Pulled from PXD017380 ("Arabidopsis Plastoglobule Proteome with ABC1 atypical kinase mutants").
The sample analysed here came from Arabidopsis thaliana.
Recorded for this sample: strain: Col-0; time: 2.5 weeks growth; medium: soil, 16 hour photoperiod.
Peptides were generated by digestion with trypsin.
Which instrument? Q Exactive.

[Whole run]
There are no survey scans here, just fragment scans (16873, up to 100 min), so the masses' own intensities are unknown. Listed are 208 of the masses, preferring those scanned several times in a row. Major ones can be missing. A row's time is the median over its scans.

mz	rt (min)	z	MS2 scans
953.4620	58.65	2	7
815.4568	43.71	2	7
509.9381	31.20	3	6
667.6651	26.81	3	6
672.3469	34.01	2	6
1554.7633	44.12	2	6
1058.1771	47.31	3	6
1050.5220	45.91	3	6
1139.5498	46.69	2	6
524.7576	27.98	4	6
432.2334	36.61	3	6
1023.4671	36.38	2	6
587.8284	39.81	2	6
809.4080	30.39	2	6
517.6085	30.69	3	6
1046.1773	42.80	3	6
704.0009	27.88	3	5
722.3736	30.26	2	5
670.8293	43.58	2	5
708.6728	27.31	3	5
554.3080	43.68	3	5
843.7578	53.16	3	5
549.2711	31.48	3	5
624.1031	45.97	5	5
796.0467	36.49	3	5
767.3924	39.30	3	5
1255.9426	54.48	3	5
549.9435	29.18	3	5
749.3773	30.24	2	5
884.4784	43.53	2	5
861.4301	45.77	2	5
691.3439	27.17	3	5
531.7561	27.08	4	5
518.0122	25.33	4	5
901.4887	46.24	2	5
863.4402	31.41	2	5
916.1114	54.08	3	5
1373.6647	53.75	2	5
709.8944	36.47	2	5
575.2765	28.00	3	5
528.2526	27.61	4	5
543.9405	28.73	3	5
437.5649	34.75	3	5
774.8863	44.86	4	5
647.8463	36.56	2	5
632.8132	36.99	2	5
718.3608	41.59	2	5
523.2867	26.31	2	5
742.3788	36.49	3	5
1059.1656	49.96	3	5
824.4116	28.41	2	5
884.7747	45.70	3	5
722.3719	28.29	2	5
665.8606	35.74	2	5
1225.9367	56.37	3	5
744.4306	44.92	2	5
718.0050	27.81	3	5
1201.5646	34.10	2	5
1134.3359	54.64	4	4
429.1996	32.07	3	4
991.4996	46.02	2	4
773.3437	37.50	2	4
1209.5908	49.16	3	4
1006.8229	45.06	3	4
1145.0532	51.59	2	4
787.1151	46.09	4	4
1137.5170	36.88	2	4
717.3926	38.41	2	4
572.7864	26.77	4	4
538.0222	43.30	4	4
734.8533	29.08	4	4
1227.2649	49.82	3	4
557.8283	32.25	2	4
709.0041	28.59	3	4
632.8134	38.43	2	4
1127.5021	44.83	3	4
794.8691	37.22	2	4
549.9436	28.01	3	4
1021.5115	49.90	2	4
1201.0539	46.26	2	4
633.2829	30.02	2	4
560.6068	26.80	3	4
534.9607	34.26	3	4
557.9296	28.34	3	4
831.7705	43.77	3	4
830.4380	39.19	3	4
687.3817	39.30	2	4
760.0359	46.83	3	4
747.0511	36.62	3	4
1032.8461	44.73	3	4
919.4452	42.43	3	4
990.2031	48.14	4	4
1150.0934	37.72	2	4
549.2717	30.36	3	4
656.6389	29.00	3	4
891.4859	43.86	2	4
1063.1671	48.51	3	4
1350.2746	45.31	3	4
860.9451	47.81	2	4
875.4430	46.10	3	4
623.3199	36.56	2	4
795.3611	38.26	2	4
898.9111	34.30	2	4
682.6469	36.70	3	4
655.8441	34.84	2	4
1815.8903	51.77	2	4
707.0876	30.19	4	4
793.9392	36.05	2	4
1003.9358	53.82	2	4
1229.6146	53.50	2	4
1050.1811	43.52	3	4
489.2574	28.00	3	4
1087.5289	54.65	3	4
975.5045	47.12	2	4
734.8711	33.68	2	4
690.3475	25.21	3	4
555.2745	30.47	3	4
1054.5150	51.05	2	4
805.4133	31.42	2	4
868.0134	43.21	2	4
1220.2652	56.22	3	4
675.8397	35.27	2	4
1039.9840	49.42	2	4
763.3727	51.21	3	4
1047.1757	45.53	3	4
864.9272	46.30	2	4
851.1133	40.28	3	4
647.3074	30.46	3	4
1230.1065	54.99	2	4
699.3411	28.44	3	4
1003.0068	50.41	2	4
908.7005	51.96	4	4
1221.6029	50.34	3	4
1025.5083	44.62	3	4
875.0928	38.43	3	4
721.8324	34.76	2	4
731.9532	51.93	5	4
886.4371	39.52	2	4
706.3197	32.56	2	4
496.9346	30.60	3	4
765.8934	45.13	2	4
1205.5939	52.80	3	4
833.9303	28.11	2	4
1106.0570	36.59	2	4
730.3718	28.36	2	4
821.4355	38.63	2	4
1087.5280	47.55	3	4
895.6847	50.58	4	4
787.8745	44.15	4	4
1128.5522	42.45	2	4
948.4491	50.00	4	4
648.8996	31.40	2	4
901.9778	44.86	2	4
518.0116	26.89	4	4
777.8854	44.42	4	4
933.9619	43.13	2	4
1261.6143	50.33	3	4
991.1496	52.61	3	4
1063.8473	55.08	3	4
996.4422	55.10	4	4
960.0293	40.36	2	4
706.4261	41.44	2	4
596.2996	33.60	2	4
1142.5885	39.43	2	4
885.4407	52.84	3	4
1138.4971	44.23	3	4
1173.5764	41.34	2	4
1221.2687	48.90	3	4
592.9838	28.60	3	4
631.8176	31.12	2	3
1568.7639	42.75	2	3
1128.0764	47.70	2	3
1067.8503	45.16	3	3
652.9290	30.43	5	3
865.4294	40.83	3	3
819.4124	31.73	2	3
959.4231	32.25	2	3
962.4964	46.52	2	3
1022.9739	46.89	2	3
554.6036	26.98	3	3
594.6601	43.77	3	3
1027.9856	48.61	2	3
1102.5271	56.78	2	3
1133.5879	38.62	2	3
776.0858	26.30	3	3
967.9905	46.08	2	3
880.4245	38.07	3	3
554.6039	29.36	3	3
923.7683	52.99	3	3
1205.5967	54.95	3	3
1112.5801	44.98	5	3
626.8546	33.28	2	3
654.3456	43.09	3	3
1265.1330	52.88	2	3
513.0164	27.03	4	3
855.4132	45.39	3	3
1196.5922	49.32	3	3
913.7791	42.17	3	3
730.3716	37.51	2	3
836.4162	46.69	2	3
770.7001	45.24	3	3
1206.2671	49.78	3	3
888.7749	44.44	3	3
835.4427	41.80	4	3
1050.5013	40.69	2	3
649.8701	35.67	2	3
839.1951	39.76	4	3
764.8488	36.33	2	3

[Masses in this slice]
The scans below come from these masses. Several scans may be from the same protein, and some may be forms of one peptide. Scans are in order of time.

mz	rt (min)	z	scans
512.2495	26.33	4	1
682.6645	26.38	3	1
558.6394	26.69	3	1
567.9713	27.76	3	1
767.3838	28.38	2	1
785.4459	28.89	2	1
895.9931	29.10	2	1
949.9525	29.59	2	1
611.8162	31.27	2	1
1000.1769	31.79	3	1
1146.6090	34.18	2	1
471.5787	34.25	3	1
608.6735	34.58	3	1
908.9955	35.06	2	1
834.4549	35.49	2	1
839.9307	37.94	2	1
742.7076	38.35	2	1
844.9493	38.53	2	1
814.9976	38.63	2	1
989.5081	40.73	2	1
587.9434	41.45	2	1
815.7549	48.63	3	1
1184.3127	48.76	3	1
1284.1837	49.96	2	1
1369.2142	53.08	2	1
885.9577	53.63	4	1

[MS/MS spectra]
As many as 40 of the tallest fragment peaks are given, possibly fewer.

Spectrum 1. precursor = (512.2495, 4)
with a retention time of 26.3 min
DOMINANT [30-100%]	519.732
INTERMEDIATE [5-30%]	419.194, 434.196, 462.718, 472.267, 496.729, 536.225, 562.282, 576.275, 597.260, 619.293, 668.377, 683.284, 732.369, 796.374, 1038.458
Candidate sequences:
* ELRDHADSNIVIM[Oxidation]M[Oxidation]AGNK: 90%
Protein: Ras-related protein RABA2c (RABA2C, Q96283) (or a close relative)
Fragment assignments: b7++ 419.194; b9++ 519.732; b10++ 576.275; y6 683.284; y7-CH4SO 732.369; y7 796.374; b9 1038.458

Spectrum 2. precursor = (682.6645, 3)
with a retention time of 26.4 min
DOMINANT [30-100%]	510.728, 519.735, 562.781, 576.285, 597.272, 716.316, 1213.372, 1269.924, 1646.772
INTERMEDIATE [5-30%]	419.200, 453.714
The same neutral mass as scan 1, in a different charge state and at about the same time. Shared peaks include that scan's b7++, b9++ and b10++.
Candidate sequences:
* ELRDHADSNIVIM[Oxidation]M[Oxidation]AGNK: 60%
* none of these: 40%
Protein: Ras-related protein RABA2c (RABA2C, Q96283) (or a close relative), if the peptide is right
Fragment assignments: b7++ 419.200; b8-H2O++ 453.714; b9-H2O++ 510.728; b9++ 519.735; b10++ 576.285

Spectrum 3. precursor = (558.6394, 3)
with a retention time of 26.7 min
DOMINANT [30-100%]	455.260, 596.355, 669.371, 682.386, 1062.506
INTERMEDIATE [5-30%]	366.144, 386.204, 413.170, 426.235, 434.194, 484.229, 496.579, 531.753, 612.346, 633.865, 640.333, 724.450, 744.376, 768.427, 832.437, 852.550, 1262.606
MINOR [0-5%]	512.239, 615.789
Candidate sequences:
* FYPAEDVKKPLPNR: 90%
Protein: Large ribosomal subunit protein eL6y (RPL6B, Q9C9C6) (or a close relative)
Fragment assignments: int PAED 413.170; y12+++ 455.260; int PAEDV 512.239; y5 596.355; y11++ 633.865; int PAEDVK 640.333; y12++ 682.386; y6 724.450; y7 852.550

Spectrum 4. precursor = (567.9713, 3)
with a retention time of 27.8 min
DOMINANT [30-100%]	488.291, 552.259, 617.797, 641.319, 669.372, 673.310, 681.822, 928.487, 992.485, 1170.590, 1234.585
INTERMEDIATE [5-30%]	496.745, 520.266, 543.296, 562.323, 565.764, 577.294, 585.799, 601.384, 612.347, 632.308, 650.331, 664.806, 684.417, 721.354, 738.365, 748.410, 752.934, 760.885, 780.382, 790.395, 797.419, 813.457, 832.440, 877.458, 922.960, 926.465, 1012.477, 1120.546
Candidate sequences:
* LLIQNQDEM[Oxidation]IK[Carbamidomethyl]AGR: 75%
* none of these: 25%
Protein: ADP,ATP carrier protein 1, mitochondrial (AAC1, P31167) (or a close relative), if the peptide is right
Fragment assignments: y4 488.291; y8++ 496.745; y9-NH3++ 552.259; y10-CH4SO++ 585.799; y5 601.384; y10++ 617.797; y11-NH3++ 673.310; y11++ 681.822; y6-CH4SO 684.417; y12++ 738.365; y6 748.410; y7-CH4SO 813.457; y7 877.458; y8-CH4SO 928.487; y8 992.485; y9 1120.546; y10-CH4SO 1170.590; y10 1234.585

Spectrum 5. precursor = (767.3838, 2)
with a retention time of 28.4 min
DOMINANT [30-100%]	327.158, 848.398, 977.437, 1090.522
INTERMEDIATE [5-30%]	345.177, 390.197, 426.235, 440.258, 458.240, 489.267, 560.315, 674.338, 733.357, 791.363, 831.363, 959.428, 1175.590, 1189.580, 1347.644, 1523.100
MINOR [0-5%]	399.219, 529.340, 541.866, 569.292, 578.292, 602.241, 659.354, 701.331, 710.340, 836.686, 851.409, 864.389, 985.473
Candidate sequences:
* VSGTVLEGGC[Propionamide]AVDKQ: 70%
* none of these: 30%
Protein: Chloroplast processing peptidase (PLSP1, Q8H0W1), if the peptide is right
Fragment assignments: b4 345.177; y3 390.197; b5-H2O 426.235; y4 489.267; y13++ 674.338; y7 791.363; y8-NH3 831.363; y8 848.398; y9-H2O 959.428; y9 977.437; y10 1090.522; y11 1189.580; y13 1347.644

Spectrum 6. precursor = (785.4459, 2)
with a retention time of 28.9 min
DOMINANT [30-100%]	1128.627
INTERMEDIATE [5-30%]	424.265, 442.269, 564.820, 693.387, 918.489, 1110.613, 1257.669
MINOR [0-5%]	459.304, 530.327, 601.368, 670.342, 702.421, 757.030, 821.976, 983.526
Candidate sequences:
* ALKEPISETAALAQK: 99%
Protein: Transmembrane protein (At5g65250, A0A654GEA5)
Fragment assignments: b4 442.269; y5 530.327; y11++ 564.820; y6 601.368; y13++ 693.387; y7 702.421; y9 918.489; y11-H2O 1110.613; y11 1128.627; y12 1257.669

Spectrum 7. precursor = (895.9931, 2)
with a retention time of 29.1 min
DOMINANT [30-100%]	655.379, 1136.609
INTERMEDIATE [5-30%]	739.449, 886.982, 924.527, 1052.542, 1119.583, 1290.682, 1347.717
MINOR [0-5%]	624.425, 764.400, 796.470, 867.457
Candidate sequences:
* RLVAAIDGQPDPGGPTVK: 90%
Protein: UPF0603 protein At1g54780, chloroplastic (At1g54780, Q9ZVL6)
Fragment assignments: b6 624.425; y7 655.379; b7 739.449; b16-H2O++ 764.400; b8 796.470; y9 867.457; parent-H2O++ 886.982; b9 924.527; y11 1052.542; b11-NH3 1119.583; b11 1136.609; b13 1290.682; b14 1347.717

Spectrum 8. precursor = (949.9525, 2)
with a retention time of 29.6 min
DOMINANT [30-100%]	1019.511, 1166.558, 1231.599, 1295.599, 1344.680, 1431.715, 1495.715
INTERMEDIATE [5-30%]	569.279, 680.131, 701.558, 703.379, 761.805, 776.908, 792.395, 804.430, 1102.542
Candidate sequences:
* FANASIEM[Oxidation]SQTQESAIR: 90%
Protein: ATP-dependent Clp protease proteolytic subunit 4, chloroplastic (CLPP4, Q94B60)
Fragment assignments: y6 703.379; y7 804.430; y9 1019.511; y10 1166.558; y11-CH4SO 1231.599; y11 1295.599; y12-CH4SO 1344.680; y13-CH4SO 1431.715; y13 1495.715

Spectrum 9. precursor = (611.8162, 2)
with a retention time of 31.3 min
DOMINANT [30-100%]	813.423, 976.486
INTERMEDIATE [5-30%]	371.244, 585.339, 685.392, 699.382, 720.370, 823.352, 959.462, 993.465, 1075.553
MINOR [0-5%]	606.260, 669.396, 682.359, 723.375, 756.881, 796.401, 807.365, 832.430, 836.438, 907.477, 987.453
Candidate sequences:
* FVYNNDVVPR: 99%
Protein: hypothetical protein (AT9943_LOCUS3214, A0A7G2E0W2)
Fragment assignments: y3 371.244; y5 585.339; y6-NH3 682.359; y6 699.382; y7-NH3 796.401; y7 813.423; y8-NH3 959.462; y8 976.486; y9 1075.553

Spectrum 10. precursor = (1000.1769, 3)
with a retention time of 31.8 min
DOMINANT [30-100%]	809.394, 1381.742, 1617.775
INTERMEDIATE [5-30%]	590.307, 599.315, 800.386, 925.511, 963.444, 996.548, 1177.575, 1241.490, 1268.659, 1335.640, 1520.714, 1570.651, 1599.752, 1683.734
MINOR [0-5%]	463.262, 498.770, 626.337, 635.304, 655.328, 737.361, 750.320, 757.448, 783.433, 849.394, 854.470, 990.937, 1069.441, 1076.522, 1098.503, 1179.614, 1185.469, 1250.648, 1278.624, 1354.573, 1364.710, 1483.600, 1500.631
Candidate sequences:
* KALAAQEAAAANSAIPGQGTTINVDDTSGGAK: 99%
Protein: Ras-related protein RABA2c (RABA2C, Q96283)
Fragment assignments: b10++ 463.262; b11++ 498.770; b13-H2O++ 590.307; b13++ 599.315; y7 635.304; y8 750.320; b8 783.433; y17-H2O++ 800.386; y17++ 809.394; y9 849.394; b9 854.470; b10 925.511; y10 963.444; b11 996.548; y11 1076.522; y12 1177.575; b13-H2O 1179.614; b14-H2O 1250.648; b14 1268.659; y13 1278.624; y14 1335.640; b15-NH3 1364.710; b15 1381.742; y16 1520.714; y17-H2O 1599.752; y17 1617.775

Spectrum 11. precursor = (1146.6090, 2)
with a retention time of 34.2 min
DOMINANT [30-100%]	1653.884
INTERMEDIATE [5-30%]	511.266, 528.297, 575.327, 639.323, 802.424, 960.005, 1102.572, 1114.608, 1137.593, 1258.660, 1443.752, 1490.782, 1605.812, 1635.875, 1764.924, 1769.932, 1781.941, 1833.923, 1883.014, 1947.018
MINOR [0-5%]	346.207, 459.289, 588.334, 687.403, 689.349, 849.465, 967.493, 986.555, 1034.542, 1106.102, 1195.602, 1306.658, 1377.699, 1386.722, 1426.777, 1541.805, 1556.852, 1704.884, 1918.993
Candidate sequences:
* IM[Oxidation]IHQPLGGASGQAIDVEIQAK: 99%
Protein: ATP-dependent Clp protease proteolytic subunit 4, chloroplastic (CLPP4, Q94B60)
Fragment assignments: y3 346.207; y4 459.289; b4 511.266; b5-CH4SO 575.327; y5 588.334; b5 639.323; y6 687.403; b14++ 689.349; y7 802.424; b7 849.465; y19++ 960.005; y9 986.555; b10 1034.542; y10 1114.608; parent-H2O++ 1137.593; y12 1258.660; b13 1306.658; b14 1377.699; y14 1386.722; b15-CH4SO 1426.777; y15 1443.752; b15 1490.782; b16-CH4SO 1541.805; y16 1556.852; b16 1605.812; y17-H2O 1635.875; y17 1653.884; b17 1704.884; y18-NH3 1764.924; y18 1781.941; b18 1833.923; y19 1918.993; b19 1947.018

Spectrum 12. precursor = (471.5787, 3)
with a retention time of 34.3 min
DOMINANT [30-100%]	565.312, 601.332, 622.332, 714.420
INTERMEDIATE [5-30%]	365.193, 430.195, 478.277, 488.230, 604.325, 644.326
Candidate sequences:
* TIKDEGFGSLW[Trp->Kynurenin]R: 40%
* none of these: 60%
Protein: ADP,ATP carrier protein 1, mitochondrial (AAC1, P31167), if the peptide is right
Fragment assignments: y2 365.193; int KDEG 430.195; y3 478.277; y4 565.312; y5-H2O 604.325; y5 622.332; b6 644.326

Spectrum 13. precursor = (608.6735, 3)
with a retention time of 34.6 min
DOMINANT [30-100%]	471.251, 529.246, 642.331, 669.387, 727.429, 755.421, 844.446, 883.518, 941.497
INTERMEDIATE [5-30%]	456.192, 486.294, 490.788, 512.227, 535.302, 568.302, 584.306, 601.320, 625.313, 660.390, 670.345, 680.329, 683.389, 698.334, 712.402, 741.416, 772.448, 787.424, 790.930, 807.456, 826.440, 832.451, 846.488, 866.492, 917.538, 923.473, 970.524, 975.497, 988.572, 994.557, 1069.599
Candidate sequences:
* RWADLIKPGSVDIEPK: 99%
Protein: Photosystem I chlorophyll a/b-binding protein 6, chloroplastic (LHCA6, Q8LCQ4)
Fragment assignments: y9++ 471.251; y4 486.294; b8++ 490.788; b4-NH3 512.227; b4 529.246; y10++ 535.302; y5 601.320; b5-NH3 625.313; b5 642.331; a6 727.429; y14++ 741.416; b6 755.421; y7 787.424; b14++ 790.930; y8-H2O 826.440; y8 844.446; b7-NH3 866.492; b7 883.518; y9-H2O 923.473; y9 941.497; y10 1069.599

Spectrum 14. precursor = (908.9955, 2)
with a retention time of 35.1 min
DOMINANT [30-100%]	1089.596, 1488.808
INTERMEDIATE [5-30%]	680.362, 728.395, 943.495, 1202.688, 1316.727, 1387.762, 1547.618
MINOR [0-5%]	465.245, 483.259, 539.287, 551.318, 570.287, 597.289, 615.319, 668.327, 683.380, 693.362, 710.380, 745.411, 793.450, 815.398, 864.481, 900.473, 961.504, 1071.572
Candidate sequences:
* AGTVTANIPQAIEEFKK: 99%
Protein: Large ribosomal subunit protein uL1c (RPL1, Q9LY66)
Fragment assignments: b6-H2O 483.259; int PQAIE 539.287; y4 551.318; b7 615.319; int PQAIEE 668.327; y5 680.362; b8-H2O 710.380; b8 728.395; y6 793.450; y7 864.481; parent-NH3++ 900.473; y9-H2O 1071.572; y9 1089.596; y10 1202.688; y11 1316.727; y12 1387.762; y13 1488.808

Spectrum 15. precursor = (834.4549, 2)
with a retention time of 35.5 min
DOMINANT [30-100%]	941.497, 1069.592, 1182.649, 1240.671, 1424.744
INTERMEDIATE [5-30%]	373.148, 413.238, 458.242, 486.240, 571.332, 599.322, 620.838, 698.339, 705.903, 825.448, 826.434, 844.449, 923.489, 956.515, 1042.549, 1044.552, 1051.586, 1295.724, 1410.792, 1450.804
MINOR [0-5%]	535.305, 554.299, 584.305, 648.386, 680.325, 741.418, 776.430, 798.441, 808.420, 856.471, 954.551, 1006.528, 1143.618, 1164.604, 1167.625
Compared with scan 13, the neutral mass is about 156.10 Da lighter. Recurring here: that scan's y8, y9, y10, y10++ and y14++. Moved by the same mass: scan 13's b4 to 373.148 (b3 here), b5 to 486.240 (b4 here), b6 to 599.322 (b5 here).
Candidate sequences:
* WADLIKPGSVDIEPK: 99%
Protein: Photosystem I chlorophyll a/b-binding protein 6, chloroplastic (LHCA6, Q8LCQ4)
Fragment assignments: b3 373.148; a4 458.242; b4 486.240; y10++ 535.305; y5-NH3 584.305; b5 599.322; y12++ 648.386; y13++ 705.903; y14++ 741.418; parent-H2O++ 825.448; y8-H2O 826.434; y8 844.449; y9-H2O 923.489; y9 941.497; y10-H2O 1051.586; y10 1069.592; b11-H2O 1164.604; y11 1182.649; b12 1295.724; y13 1410.792; b13 1424.744

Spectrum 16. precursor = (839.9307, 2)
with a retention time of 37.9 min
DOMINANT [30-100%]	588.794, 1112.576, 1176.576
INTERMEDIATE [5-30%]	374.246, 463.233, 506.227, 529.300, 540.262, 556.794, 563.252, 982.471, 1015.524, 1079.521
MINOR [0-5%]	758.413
Candidate sequences:
* FILEPPGYEM[Oxidation]TPIR: 90%
Protein: Chloroplast processing peptidase (PLSP1, Q8H0W1)
Fragment assignments: b3 374.246; y7++ 463.233; y9++ 540.262; y10-CH4SO++ 556.794; y10++ 588.794; y8 982.471; y9-CH4SO 1015.524; y9 1079.521; y10-CH4SO 1112.576; y10 1176.576

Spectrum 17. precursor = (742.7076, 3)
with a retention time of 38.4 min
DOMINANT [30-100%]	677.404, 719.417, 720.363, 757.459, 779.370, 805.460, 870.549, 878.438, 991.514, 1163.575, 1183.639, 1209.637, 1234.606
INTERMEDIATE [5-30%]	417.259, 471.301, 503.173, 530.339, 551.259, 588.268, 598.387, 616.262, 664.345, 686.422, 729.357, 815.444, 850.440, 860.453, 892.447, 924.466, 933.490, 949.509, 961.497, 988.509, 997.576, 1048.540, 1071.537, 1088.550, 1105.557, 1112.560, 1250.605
Candidate sequences: unknown

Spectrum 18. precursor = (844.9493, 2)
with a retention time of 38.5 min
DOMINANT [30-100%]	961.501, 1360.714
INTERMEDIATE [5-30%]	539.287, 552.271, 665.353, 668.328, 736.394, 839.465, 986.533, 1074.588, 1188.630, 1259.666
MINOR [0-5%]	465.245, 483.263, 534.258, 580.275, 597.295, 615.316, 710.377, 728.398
Relative to scan 14, the neutral mass is about 128.09 Da lighter. Shared peaks include scan 14's b7 and b8. Shifted by that mass: that scan's y5 to 552.271 (y4 here), y6 to 665.353 (y5 here), y7 to 736.394 (y6 here), y9 to 961.501 (y8 here), y10 to 1074.588 (y9 here).
Candidate sequences:
* AGTVTANIPQAIEEFK: 99%
Protein: Large ribosomal subunit protein uL1c (RPL1, Q9LY66)
Fragment assignments: b6-H2O 483.263; y4-H2O 534.258; int PQAIE 539.287; y4 552.271; b7-H2O 597.295; b7 615.316; y5 665.353; int PQAIEE 668.328; b8 728.398; y6 736.394; y8 961.501; y9 1074.588; y10 1188.630; y11 1259.666; y12 1360.714

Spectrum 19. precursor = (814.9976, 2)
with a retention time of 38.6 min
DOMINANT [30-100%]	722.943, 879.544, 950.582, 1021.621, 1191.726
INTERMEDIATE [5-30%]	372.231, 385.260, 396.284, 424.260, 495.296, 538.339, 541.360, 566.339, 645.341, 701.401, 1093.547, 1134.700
Candidate sequences:
* LAPGVGLAAPQIGVPLR: 90%
Protein: Peptide deformylase 1A, chloroplastic/mitochondrial (PDF1A, Q9FV53)
Fragment assignments: y3 385.260; int PGVGL 424.260; b6 495.296; y15++ 722.943; y8 879.544; y9 950.582; y10 1021.621; y11 1134.700; y12 1191.726

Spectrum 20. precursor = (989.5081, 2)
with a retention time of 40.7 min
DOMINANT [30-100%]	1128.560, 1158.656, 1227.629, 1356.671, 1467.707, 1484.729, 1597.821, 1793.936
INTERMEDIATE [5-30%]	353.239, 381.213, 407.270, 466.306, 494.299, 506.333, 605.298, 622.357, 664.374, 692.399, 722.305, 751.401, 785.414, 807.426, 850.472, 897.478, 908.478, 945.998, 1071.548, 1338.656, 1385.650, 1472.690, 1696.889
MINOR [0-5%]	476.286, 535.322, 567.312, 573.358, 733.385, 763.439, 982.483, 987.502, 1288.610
Candidate sequences:
* SPPVLQEVGYTDADVFIK: 90%
Protein: Chloroplast processing peptidase (PLSP1, Q8H0W1)
Fragment assignments: b4 381.213; y3 407.270; a5 466.306; b5-H2O 476.286; b5 494.299; y4 506.333; int PPVLQ 535.322; int PVLQE 567.312; b6 622.357; y6 692.399; b7-H2O 733.385; b7 751.401; y7 807.426; b8 850.472; y16++ 897.478; y8 908.478; y17++ 945.998; y9 1071.548; y10 1128.560; y11 1227.629; y12-H2O 1338.656; y12 1356.671; y13-NH3 1467.707; b14 1472.690; y13 1484.729; y14 1597.821; y15 1696.889; y16 1793.936

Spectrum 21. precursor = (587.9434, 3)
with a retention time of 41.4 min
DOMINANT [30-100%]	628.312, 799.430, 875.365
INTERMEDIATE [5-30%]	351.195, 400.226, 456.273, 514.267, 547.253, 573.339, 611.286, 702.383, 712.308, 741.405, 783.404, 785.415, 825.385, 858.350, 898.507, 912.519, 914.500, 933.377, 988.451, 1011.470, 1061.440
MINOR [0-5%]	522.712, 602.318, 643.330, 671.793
Candidate sequences: none found

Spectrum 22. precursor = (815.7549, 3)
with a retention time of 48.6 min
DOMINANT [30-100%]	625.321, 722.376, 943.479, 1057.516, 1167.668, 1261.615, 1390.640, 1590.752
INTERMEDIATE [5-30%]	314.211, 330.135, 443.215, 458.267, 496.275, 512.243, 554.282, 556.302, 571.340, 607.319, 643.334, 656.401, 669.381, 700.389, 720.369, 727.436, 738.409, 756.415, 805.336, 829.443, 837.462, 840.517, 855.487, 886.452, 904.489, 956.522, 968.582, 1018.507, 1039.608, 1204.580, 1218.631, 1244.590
Candidate sequences:
* SIIEEALVTVEGFNGGEEIDPVK: 99%
Protein: Probable plastid-lipid-associated protein 10, chloroplastic (PAP10, Q8W4F1)
Fragment assignments: b3 314.211; int IEEA 443.215; y4 458.267; b5-H2O 554.282; y5 571.340; b6-H2O 625.321; b6 643.334; y6 700.389; b7-H2O 738.409; b7 756.415; y7 829.443; b8-H2O 837.462; b8 855.487; y8 886.452; y9 943.479; b9 956.522; y10 1057.516; y11 1204.580; y12-NH3 1244.590; y12 1261.615; y13 1390.640; y15 1590.752

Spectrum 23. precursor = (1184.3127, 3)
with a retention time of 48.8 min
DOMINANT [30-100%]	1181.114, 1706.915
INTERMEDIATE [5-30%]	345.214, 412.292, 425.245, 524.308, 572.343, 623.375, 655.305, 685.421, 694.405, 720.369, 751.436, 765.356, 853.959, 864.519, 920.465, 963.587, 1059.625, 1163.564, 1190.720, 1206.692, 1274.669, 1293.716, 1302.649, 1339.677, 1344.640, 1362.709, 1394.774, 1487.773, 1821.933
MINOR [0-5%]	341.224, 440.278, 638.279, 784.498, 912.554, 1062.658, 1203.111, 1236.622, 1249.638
Candidate sequences:
* VGLVAPIDVVVQPGNTGLDPSQTSFFQVLNIPTK: 90%
Protein: Large ribosomal subunit protein uL10y (RPP0B, Q42112) (or a close relative)
Fragment assignments: y3 345.214; int PIDVV 524.308; y5 572.343; int PIDVVV 623.375; y6 685.421; y7 784.498; y15++ 853.959; b9 864.519; y8 912.554; b10 963.587; y9 1059.625; b11 1062.658; y22++ 1181.114; b12 1190.720; y10 1206.692; y23-NH3++ 1236.622; y11 1293.716; y12 1394.774; y15 1706.915; y16 1821.933

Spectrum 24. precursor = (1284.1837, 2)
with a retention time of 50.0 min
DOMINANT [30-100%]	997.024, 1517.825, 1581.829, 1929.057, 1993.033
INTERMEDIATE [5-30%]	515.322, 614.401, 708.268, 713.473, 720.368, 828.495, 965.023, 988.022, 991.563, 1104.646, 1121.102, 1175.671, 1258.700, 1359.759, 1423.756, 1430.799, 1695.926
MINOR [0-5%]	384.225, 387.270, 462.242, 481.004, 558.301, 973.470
Candidate sequences:
* LFINSPGGSLSATM[Oxidation]AIYDVVQLVR: 90%
Protein: ATP-dependent Clp protease proteolytic subunit 4, chloroplastic (CLPP4, Q94B60)
Fragment assignments: y3 387.270; y4 515.322; b5-NH3 558.301; y5 614.401; y6 713.473; y7 828.495; y19-CH4SO++ 965.023; y19-H2O++ 988.022; y8 991.563; y19++ 997.024; y9 1104.646; y10 1175.671; y12-CH4SO 1359.759; y12 1423.756; y13-CH4SO 1430.799; y14-CH4SO 1517.825; y14 1581.829; y19 1993.033

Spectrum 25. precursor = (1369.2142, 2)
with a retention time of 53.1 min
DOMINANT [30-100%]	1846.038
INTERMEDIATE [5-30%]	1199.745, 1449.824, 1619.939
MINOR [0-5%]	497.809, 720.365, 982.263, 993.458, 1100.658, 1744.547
Candidate sequences:
* LAESSDTSTPEGLSYVLTEATLALLR: 60%
* none of these: 40%
Protein: FLUCTUATING-LIGHT-ACCLIMATION protein 1, chloroplastic (FLAP1, Q8RWI0), if the peptide is right
Fragment assignments: y10 1100.658; y11 1199.745; y13 1449.824; y15 1619.939; y17 1846.038

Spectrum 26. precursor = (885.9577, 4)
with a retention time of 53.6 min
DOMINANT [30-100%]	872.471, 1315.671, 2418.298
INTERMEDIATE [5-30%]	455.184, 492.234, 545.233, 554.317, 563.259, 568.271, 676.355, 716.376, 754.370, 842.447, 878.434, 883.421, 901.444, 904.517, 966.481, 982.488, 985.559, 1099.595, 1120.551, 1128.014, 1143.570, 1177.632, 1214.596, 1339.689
Candidate sequences:
* EGAITGGPAFIEAVGENILDATVSENLPVLATDEK: 90%
Protein: UPF0603 protein At1g54780, chloroplastic (At1g54780, Q9ZVL6)
Fragment assignments: y4 492.234; y5 563.259; b7-H2O 568.271; y6 676.355; b9 754.370; y8 872.471; b10-H2O 883.421; b10 901.444; y9 985.559; y10 1099.595; b12 1143.570; b13 1214.596; y12 1315.671

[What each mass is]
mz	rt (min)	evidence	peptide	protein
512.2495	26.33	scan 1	ELRDHADSNIVIM[Oxidation]M[Oxidation]AGNK	RABA2C (or a close relative)
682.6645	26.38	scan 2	ELRDHADSNIVIM[Oxidation]M[Oxidation]AGNK (uncertain)	RABA2C (or a close relative), if the peptide is right
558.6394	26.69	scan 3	FYPAEDVKKPLPNR	RPL6B (or a close relative)
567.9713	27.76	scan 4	LLIQNQDEM[Oxidation]IK[Carbamidomethyl]AGR (uncertain)	AAC1 (or a close relative), if the peptide is right
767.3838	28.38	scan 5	VSGTVLEGGC[Propionamide]AVDKQ (uncertain)	PLSP1, if the peptide is right
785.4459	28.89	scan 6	ALKEPISETAALAQK	Transmembrane protein (A0A654GEA5)
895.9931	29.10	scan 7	RLVAAIDGQPDPGGPTVK	At1g54780
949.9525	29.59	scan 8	FANASIEM[Oxidation]SQTQESAIR	CLPP4
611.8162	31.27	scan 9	FVYNNDVVPR	hypothetical protein (A0A7G2E0W2)
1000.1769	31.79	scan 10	KALAAQEAAAANSAIPGQGTTINVDDTSGGAK	RABA2C
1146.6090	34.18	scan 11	IM[Oxidation]IHQPLGGASGQAIDVEIQAK	CLPP4
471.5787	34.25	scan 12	TIKDEGFGSLW[Trp->Kynurenin]R (only a guess)	AAC1, if the peptide is right
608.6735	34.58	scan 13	RWADLIKPGSVDIEPK	LHCA6
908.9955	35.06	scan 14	AGTVTANIPQAIEEFKK	RPL1
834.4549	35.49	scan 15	WADLIKPGSVDIEPK	LHCA6
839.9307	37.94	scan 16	FILEPPGYEM[Oxidation]TPIR	PLSP1
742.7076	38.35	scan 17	unknown	-
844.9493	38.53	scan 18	AGTVTANIPQAIEEFK	RPL1
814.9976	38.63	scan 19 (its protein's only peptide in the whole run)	LAPGVGLAAPQIGVPLR	PDF1A (rests on one peptide)
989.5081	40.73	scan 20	SPPVLQEVGYTDADVFIK	PLSP1
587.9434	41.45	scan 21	unknown	-
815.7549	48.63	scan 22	SIIEEALVTVEGFNGGEEIDPVK	PAP10
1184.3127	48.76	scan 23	VGLVAPIDVVVQPGNTGLDPSQTSFFQVLNIPTK	RPP0B (or a close relative)
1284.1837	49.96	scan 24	LFINSPGGSLSATM[Oxidation]AIYDVVQLVR	CLPP4
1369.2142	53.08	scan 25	LAESSDTSTPEGLSYVLTEATLALLR (uncertain)	FLAP1, if the peptide is right
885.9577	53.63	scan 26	EGAITGGPAFIEAVGENILDATVSENLPVLATDEK	At1g54780

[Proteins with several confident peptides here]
- Scans 1 and 10: 2 peptides of Ras-related protein RABA2c (RABA2C, Q96283). These scans cover residues 109-126 and 180-211 of its 217 residues. 1 of the peptides could also come from a close relative. Scan 2 may belong here too.
- Scans 7 and 26: 2 peptides of UPF0603 protein At1g54780, chloroplastic (At1g54780, Q9ZVL6). These scans cover residues 176-210 and 221-238 of its 285 residues.
- Scans 8, 11 and 24: 3 peptides of ATP-dependent Clp protease proteolytic subunit 4, chloroplastic (CLPP4, Q94B60). These scans cover residues 58-74, 122-145 and 180-201 of its 292 residues.
- Scans 13 and 15: 2 peptides of Photosystem I chlorophyll a/b-binding protein 6, chloroplastic (LHCA6, Q8LCQ4). These scans cover residues 168-183 of its 270 residues.
- Scans 14 and 18: 2 peptides of Large ribosomal subunit protein uL1c (RPL1, Q9LY66). These scans cover residues 250-266 of its 346 residues.
- Scans 16 and 20: 2 peptides of Chloroplast processing peptidase (PLSP1, Q8H0W1). These scans cover residues 175-192 and 220-233 of its 291 residues. Scan 5 may belong here too.